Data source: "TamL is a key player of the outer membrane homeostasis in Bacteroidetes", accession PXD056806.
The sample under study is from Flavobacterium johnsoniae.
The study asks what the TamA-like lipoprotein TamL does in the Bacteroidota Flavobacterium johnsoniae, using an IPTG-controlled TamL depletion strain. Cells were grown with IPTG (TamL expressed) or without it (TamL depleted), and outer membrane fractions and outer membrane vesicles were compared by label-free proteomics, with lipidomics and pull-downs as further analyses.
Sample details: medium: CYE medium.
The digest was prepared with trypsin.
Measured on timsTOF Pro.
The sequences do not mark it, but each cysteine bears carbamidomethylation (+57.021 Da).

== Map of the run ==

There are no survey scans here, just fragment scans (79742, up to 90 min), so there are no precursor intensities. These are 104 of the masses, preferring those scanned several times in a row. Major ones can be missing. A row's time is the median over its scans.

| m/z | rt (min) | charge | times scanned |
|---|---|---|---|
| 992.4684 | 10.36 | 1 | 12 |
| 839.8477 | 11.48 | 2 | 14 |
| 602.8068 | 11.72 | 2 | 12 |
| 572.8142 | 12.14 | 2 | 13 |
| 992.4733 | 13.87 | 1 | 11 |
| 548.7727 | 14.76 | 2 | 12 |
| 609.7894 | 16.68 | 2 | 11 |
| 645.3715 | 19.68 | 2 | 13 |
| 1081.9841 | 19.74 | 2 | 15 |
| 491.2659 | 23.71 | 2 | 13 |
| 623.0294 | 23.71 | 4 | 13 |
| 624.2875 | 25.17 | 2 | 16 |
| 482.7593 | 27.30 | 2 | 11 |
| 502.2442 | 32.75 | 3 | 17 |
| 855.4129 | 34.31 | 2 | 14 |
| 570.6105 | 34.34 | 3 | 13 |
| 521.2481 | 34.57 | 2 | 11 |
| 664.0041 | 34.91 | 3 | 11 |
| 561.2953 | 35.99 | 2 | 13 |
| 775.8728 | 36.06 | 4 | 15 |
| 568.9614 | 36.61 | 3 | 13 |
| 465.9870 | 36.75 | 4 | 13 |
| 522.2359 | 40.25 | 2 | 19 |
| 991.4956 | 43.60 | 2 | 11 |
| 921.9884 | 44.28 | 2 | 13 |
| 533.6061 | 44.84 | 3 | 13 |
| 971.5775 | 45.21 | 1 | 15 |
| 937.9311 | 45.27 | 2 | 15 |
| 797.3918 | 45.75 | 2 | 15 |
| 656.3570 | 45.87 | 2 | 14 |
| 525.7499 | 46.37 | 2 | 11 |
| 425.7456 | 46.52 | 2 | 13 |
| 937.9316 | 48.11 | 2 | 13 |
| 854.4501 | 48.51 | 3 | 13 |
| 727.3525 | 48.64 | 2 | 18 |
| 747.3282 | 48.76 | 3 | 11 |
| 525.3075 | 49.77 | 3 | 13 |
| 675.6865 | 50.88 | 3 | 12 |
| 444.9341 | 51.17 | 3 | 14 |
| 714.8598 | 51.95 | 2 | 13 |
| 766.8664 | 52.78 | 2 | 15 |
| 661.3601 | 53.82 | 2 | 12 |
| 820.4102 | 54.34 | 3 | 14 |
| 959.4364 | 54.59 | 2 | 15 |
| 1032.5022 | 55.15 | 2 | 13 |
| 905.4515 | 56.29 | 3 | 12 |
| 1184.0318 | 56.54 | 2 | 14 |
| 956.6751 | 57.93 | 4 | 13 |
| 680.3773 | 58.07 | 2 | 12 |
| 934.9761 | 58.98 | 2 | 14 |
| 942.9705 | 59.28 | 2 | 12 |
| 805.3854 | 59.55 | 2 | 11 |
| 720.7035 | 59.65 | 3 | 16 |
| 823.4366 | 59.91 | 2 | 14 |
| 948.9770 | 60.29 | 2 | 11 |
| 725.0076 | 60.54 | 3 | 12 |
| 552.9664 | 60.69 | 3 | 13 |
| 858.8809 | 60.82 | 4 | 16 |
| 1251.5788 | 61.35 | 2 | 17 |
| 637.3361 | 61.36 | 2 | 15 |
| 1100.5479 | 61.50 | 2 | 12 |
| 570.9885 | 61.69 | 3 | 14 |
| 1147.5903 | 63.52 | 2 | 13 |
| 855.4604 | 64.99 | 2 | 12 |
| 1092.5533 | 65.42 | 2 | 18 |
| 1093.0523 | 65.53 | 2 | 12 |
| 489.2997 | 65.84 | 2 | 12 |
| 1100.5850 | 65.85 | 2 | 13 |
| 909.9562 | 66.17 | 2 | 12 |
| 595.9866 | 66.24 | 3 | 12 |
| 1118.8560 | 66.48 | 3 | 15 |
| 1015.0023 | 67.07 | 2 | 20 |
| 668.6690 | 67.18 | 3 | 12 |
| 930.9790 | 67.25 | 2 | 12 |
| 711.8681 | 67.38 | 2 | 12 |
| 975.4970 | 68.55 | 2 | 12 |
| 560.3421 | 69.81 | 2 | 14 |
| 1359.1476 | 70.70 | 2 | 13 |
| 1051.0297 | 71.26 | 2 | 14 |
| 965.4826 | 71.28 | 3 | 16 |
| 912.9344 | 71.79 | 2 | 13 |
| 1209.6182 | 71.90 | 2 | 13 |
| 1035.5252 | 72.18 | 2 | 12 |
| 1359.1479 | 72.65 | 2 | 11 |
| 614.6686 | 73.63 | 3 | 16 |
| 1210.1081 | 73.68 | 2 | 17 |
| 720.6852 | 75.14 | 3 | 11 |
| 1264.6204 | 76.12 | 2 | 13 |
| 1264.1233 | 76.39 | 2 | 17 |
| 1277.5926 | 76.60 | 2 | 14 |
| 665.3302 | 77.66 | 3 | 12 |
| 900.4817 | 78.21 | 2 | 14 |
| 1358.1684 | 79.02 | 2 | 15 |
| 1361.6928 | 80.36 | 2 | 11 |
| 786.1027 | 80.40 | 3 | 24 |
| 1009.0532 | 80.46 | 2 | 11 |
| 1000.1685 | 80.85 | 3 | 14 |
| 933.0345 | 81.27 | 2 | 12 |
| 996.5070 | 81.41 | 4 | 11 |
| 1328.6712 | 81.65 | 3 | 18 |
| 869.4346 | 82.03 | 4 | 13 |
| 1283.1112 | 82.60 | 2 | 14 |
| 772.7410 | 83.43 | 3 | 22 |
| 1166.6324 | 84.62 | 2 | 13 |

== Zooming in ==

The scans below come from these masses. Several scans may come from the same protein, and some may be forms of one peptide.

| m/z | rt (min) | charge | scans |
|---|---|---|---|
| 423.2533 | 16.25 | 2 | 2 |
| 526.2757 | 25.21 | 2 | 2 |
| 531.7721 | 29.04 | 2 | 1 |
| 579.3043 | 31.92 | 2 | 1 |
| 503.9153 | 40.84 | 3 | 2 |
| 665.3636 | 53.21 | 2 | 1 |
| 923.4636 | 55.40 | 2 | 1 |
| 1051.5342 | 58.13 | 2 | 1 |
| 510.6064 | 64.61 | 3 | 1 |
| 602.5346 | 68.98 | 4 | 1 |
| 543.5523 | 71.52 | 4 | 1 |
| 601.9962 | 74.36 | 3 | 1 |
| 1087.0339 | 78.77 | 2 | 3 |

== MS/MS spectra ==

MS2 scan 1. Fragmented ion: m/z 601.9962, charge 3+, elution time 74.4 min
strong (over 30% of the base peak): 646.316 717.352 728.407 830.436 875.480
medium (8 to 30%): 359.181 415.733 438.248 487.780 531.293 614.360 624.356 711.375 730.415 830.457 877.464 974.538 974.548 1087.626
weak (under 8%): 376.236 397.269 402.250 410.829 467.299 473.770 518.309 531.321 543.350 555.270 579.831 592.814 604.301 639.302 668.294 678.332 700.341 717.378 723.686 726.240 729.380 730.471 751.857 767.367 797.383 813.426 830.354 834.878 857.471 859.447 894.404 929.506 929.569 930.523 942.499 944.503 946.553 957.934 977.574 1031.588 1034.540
Ion assignments: 717.352 [y6]; 830.436 [y7]; 646.316 [y5]; 875.480 [b8]; 728.407 [b7]; 531.293 [y4]; 614.360 [b6]; 974.548 [b9]; 711.375 [b7-NH3]; 487.780 [b9(2+)]; 359.181 [y6(2+)]; 438.248 [b8(2+)]; 1087.626 [b10]; 579.831 [b11(2+)]; 402.250 [y3]; 813.426 [y7-NH3]; 946.553 [a9]; 929.506 [y8]; 857.471 [b8-H2O]
Peptide: KGPIFANFVLADEINR, probability 99%
From: MoxR-like ATPase (SAMN05444388_10999, A0A1M6P134)

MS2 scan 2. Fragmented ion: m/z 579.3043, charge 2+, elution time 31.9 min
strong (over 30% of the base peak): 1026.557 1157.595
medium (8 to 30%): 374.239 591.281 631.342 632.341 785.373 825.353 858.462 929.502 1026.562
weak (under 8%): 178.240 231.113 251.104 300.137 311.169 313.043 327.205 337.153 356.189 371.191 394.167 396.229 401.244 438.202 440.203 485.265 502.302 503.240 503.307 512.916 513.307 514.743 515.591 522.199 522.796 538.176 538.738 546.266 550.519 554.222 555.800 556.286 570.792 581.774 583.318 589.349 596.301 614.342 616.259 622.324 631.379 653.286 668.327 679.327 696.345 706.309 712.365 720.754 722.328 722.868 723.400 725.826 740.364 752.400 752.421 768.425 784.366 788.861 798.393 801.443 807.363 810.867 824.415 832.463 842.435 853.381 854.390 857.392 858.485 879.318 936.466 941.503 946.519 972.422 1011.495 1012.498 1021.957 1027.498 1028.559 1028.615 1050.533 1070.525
Ion assignments: 1157.595 [prec]; 1026.557 [y10]; 929.502 [y9]; 858.462 [y8]; 374.239 [y3]; 631.342 [y5]; 570.792 [prec-NH3(2+)]; 784.366 [b8]; 1012.498 [b10 M+1]; 485.265 [y4-NH3]; 300.137 [b3]; 1011.495 [b10]; 371.191 [internal IEQ]; 502.302 [y4]; 801.443 [y7]
Peptide: MPAGGIEQNIK, probability 99%
From: Dipeptidyl-peptidase (Fjoh_0416, A5FMW8)

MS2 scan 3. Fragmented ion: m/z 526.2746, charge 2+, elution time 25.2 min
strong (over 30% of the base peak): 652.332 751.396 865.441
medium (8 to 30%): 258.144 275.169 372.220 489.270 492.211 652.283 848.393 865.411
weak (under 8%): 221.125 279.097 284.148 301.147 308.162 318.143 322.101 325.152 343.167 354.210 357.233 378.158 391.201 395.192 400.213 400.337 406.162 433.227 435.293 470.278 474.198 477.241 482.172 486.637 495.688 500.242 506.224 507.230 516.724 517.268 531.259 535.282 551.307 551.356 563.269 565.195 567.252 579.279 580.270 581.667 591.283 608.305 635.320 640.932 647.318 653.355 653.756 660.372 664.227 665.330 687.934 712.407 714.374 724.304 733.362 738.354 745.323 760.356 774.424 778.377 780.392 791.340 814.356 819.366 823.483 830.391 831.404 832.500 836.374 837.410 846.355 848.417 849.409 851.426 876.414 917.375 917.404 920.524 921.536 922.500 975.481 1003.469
Ion assignments: 865.441 [y7]; 652.332 [y5]; 751.396 [y6]; 275.169 [y2]; 489.270 [y4]; 258.144 [y2-NH3]; 492.211 [internal NVYD]; 760.356 [b7-NH3]; 279.097 [internal YD]; 301.147 [b3]; 400.213 [b4]; 848.417 [y7-NH3]; 517.268 [prec-H2O(2+)]; 433.227 [y7(2+)]; 506.224 [internal YDVQ]
Peptide: SVNVYDVQK, probability 99%
From: PH domain-containing protein (SAMN05444388_103207, A0A1M5KTL5)

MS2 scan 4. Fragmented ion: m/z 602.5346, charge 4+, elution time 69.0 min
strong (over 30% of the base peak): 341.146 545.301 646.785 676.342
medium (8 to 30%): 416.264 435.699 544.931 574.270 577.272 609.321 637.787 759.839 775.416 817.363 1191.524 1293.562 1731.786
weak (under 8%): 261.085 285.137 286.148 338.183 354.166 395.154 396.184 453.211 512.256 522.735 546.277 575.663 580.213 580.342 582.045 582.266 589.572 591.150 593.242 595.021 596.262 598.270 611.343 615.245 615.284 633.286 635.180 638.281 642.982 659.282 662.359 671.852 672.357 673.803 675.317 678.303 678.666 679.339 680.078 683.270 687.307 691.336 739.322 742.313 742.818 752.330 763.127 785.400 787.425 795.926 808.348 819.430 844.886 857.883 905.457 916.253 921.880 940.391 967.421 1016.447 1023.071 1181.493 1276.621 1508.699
Ion assignments: 676.342 [y5]; 545.301 [y4]; 646.785 [b11(2+)]; 341.146 [internal PEN]; 1731.786 [b15]; 416.264 [y3]; 775.416 [y6]; 759.839 [b13(2+)]; 637.787 [b11-H2O(2+)]; 1191.524 [b10]; 285.137 [internal HF]; 857.883 [b15-NH3(2+)]; 596.262 [b10(2+)]; 808.348 [b14-NH3(2+)]; 338.183 [b3]; 522.735 [b9(2+)]; 598.270 [prec-NH3(4+)]; 742.313 [b7-H2O]; 286.148 [y2-NH3]; 453.211 [b4]
Peptide: SHIDGSYHFFTPENVMEIQR, probability 99%
From: Queuine tRNA-ribosyltransferase (tgt, A5FNZ0)

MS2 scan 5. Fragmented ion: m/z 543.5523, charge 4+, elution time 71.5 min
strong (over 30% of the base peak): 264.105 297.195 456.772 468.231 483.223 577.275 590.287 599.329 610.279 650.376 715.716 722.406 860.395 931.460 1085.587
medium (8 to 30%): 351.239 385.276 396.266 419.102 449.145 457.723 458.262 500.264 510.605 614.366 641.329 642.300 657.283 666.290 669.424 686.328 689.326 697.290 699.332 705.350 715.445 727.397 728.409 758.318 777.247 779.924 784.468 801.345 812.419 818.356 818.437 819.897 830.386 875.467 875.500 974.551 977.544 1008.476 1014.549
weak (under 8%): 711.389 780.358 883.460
Compared with scan 1, the neutral mass is about 367.21 Da heavier. Recurring here: that scan's b6, b7, b8 and b9.
Ion assignments: 599.329 [y11(2+)]; 722.406 [y13(2+)]; 297.195 [y3-H2O]; 974.551 [b9]; 396.266 [b4]; 728.409 [b7]; 614.366 [b6]; 875.467 [b8]; 977.544 [b18(2+)]; 711.389 [b7-NH3]
Peptide: KGPIFANFVLADEINRAPAK, probability 90%
From: MoxR-like ATPase (SAMN05444388_10999, A0A1M6P134)

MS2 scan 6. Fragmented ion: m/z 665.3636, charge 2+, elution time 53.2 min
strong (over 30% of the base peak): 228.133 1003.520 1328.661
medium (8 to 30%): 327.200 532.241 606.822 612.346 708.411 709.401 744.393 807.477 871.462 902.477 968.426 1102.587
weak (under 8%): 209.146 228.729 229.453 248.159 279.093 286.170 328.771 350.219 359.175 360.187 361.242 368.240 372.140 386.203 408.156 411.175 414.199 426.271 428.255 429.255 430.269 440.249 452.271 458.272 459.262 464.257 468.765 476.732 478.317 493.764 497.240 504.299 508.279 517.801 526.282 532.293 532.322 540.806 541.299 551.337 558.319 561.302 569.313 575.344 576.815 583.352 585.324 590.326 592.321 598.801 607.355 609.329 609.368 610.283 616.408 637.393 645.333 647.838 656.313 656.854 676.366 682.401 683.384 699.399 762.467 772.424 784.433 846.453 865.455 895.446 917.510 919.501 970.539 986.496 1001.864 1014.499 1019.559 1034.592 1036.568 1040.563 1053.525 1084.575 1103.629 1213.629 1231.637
Ion assignments: 1003.520 [y9]; 228.133 [b2]; 902.477 [y8]; 327.200 [b3]; 1102.587 [y10]; 606.822 [y11-H2O(2+)]; 532.241 [y4]; 744.393 [y6]; 645.333 [y5]; 279.093 [y2-NH3]; 656.854 [prec-NH3(2+)]; 1213.629 [y11-NH3]; 350.219 [internal VIH]; 517.801 [b10(2+)]; 1084.575 [y10-H2O]; 1034.592 [b10]; 459.262 [b9-H2O(2+)]; 590.326 [b11-H2O(2+)]; 986.496 [y9-NH3]; 917.510 [b9-H2O]; 386.203 [internal QVTG]; 428.255 [b4]
Peptide: VQVTGTVIHVYN, probability 99%
From: Ferredoxin subunit of nitrite reductase or a ring-hydroxylating dioxygenase (SAMN05444388_101341, A0A1M5GBM2)

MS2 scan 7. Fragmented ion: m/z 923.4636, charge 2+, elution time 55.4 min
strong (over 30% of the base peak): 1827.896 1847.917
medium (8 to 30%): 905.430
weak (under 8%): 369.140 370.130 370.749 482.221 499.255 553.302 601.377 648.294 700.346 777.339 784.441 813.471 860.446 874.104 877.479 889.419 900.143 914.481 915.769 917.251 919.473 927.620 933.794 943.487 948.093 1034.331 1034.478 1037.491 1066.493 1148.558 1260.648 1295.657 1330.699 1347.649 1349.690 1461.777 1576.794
Ion assignments: 905.430 [y8]; 700.346 [b12(2+)]; 1260.648 [y11]; 1347.649 [y12]; 499.255 [b4]; 369.140 [b3-NH3]; 648.294 [y6]; 1295.657 [b11-NH3]; 1034.478 [y9]; 482.221 [b4-NH3]; 777.339 [y7]
Peptide: QQEISLIEKENSENGK, probability 90%
From: Dipeptidyl-peptidase (Fjoh_0416, A5FMW8)

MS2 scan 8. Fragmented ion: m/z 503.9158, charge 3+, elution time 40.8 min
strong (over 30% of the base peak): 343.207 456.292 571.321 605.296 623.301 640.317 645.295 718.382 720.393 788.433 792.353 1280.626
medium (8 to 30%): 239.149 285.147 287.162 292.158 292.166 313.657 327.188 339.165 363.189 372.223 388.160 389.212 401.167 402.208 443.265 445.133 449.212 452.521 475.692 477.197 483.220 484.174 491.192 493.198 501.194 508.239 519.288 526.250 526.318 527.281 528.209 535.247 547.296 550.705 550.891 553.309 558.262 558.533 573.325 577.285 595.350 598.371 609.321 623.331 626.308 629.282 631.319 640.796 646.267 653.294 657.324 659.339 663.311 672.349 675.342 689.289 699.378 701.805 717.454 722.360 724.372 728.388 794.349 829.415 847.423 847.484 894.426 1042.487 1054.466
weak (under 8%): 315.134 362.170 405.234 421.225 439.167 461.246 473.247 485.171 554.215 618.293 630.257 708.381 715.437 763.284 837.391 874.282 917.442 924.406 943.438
Ion assignments: 343.207 [y3]; 571.321 [y5]; 456.292 [y4]; 718.382 [y6]; 645.295 [b6-H2O]; 792.353 [b7]; 535.247 [b5]; 847.423 [y7]; 388.160 [b7-NH3(2+)]; 663.311 [b6]; 292.166 [b2]; 553.309 [y5-H2O]; 829.415 [y7-H2O]; 402.208 [b4-H2O]; 1054.466 [b9]
Peptide: YKAGDQEFDLPAR, probability 99%
From: Dipeptidyl-peptidase (Fjoh_0416, A5FMW8)

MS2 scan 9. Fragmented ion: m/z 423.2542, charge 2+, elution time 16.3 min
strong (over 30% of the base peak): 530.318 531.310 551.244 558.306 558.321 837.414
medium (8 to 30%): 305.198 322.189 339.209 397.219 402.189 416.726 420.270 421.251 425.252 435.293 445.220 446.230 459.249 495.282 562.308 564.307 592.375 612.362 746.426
Ion assignments: 558.321 [b5]; 530.318 [a5]; 562.308 [y5]; 425.252 [y4]; 421.251 [b4]; 746.426 [y7]
Peptide: VLAHHVLG, probability 99%
From: PH domain-containing protein (SAMN05444388_103207, A0A1M5KTL5)

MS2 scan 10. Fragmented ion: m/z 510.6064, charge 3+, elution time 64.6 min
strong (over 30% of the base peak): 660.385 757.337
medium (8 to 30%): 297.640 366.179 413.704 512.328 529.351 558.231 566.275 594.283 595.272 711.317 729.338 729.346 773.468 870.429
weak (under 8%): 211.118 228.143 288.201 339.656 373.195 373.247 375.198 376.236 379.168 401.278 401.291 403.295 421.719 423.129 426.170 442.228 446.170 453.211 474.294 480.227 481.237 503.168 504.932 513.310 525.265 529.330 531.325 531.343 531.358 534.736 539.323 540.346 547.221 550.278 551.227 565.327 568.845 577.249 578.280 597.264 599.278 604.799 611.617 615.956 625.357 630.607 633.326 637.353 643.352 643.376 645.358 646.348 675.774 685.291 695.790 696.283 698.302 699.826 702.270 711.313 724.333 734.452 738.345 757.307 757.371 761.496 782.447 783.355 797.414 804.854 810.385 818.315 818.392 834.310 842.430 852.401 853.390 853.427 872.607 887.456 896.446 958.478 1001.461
Ion assignments: 660.385 [y5]; 757.337 [b6]; 529.351 [y4]; 594.283 [b5]; 773.468 [y6]; 729.338 [a6]; 566.275 [a5]; 512.328 [y4-NH3]; 297.640 [b5(2+)]; 870.429 [b7]; 288.201 [y2]; 504.932 [prec-NH3(3+)]; 379.168 [b6(2+)]; 211.118 [b2-NH3]; 228.143 [b2]; 1001.461 [b8]; 852.401 [b7-H2O]; 842.430 [a7]; 853.390 [b7-NH3]; 577.249 [b5-NH3]; 643.352 [y5-NH3]; 401.291 [y3]; 480.227 [b4]
Peptide: ARHDNYLMQLLR, probability 99%
From: Dipeptidyl-peptidase (Fjoh_0416, A5FMW8)

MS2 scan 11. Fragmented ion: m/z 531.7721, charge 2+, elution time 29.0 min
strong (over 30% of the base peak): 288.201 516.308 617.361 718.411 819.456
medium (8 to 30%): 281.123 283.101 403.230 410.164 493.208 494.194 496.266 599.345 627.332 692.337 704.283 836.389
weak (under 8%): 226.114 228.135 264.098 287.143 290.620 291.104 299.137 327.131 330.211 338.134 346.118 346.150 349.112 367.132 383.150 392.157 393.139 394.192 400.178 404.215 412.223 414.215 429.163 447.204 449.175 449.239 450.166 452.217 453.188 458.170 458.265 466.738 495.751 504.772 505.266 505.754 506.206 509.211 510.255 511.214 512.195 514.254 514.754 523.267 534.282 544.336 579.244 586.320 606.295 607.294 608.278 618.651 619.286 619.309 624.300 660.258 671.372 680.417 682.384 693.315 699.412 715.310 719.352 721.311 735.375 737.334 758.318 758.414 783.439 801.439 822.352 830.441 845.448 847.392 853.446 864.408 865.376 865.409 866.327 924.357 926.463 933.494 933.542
Ion assignments: 819.456 [y7]; 617.361 [y5]; 718.411 [y6]; 288.201 [y2]; 516.308 [y4]; 403.230 [y3]; 599.345 [y5-H2O]; 327.131 [b3-H2O]; 758.318 [b7-NH3]; 801.439 [y7-H2O]; 429.163 [b4-NH3]; 523.267 [prec-NH3(2+)]; 933.494 [y8]
Peptide: ENTTTLDIR, probability 99%
From: MoxR-like ATPase (SAMN05444388_10999, A0A1M6P134)

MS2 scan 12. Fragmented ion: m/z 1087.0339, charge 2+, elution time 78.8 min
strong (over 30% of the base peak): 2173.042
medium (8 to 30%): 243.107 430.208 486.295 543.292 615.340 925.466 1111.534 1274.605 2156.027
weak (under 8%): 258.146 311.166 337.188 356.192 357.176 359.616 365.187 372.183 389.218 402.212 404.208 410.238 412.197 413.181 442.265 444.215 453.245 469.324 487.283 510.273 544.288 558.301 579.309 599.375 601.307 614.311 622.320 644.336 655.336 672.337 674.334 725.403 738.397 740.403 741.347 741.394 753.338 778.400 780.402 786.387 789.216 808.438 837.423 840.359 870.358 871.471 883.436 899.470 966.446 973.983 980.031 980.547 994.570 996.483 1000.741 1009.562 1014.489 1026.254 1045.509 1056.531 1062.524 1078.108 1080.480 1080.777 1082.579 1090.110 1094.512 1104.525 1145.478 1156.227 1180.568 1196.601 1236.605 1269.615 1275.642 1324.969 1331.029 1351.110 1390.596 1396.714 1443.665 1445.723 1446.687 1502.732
Ion assignments: 430.208 [b4]; 486.295 [y4]; 1111.534 [y9]; 615.340 [y5]; 925.466 [y7]; 1274.605 [y10]; 543.292 [b5]; 1062.524 [b9]; 258.146 [y2-H2O]; 778.400 [y6]; 1094.512 [y9-NH3]; 672.337 [b6]; 786.387 [b7]; 899.470 [b8]; 357.176 [internal IEN]; 871.471 [a8]; 412.197 [b4-H2O]; 413.181 [b4-NH3]; 1045.509 [b9-NH3]
Peptide: INAMIENIYGEFYEPLEK, probability 99%
From: Dipeptidyl-peptidase (Fjoh_0416, A5FMW8)

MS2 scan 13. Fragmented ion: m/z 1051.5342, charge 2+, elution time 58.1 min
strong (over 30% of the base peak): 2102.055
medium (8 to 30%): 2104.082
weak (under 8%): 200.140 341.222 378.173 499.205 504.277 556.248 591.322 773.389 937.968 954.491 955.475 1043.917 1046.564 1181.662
Ion assignments: 2102.055 [prec]; 937.968 [y17(2+)]; 200.140 [a2]; 591.322 [y5]; 773.389 [y14(2+)]; 341.222 [b3]
Peptide: NILTDSGGYQVYSLSSNRK, probability 90%
From: Queuine tRNA-ribosyltransferase (tgt, A5FNZ0)

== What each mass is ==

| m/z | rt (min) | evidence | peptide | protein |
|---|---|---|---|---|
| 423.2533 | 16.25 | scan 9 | VLAHHVLG | PH domain-containing protein (A0A1M5KTL5) |
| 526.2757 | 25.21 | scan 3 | SVNVYDVQK | PH domain-containing protein (A0A1M5KTL5) |
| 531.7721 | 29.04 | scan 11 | ENTTTLDIR | MoxR-like ATPase (A0A1M6P134) |
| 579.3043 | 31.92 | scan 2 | MPAGGIEQNIK | Dipeptidyl-peptidase (A5FMW8) |
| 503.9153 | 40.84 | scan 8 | YKAGDQEFDLPAR | Dipeptidyl-peptidase (A5FMW8) |
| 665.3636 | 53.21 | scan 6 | VQVTGTVIHVYN | Ferredoxin subunit of nitrite reductase or a ring-hydroxylating dioxygenase (A0A1M5GBM2) |
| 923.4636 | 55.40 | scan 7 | QQEISLIEKENSENGK | Dipeptidyl-peptidase (A5FMW8) |
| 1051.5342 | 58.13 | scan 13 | NILTDSGGYQVYSLSSNRK | tgt |
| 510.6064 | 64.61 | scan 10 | ARHDNYLMQLLR | Dipeptidyl-peptidase (A5FMW8) |
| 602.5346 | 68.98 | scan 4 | SHIDGSYHFFTPENVMEIQR | tgt |
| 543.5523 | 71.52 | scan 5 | KGPIFANFVLADEINRAPAK | MoxR-like ATPase (A0A1M6P134) |
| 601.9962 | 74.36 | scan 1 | KGPIFANFVLADEINR | MoxR-like ATPase (A0A1M6P134) |
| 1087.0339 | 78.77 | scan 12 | INAMIENIYGEFYEPLEK | Dipeptidyl-peptidase (A5FMW8) |

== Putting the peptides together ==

- Scans 1, 5 and 11: 3 peptides of MoxR-like ATPase (SAMN05444388_10999, A0A1M6P134). These scans cover residues 3-11 and 111-130 of its 334 residues.
- Scans 2, 7, 8, 10 and 12: 5 peptides of Dipeptidyl-peptidase (Fjoh_0416, A5FMW8). These scans cover residues 152-167, 276-286, 385-396, 429-446 and 602-614 of its 714 residues.
- Scans 3 and 9: 2 peptides of PH domain-containing protein (SAMN05444388_103207, A0A1M5KTL5). These scans cover residues 110-126 of its 126 residues.
- Scans 4 and 13: 2 peptides of Queuine tRNA-ribosyltransferase (tgt, A5FNZ0). These scans cover residues 88-106 and 116-135 of its 376 residues.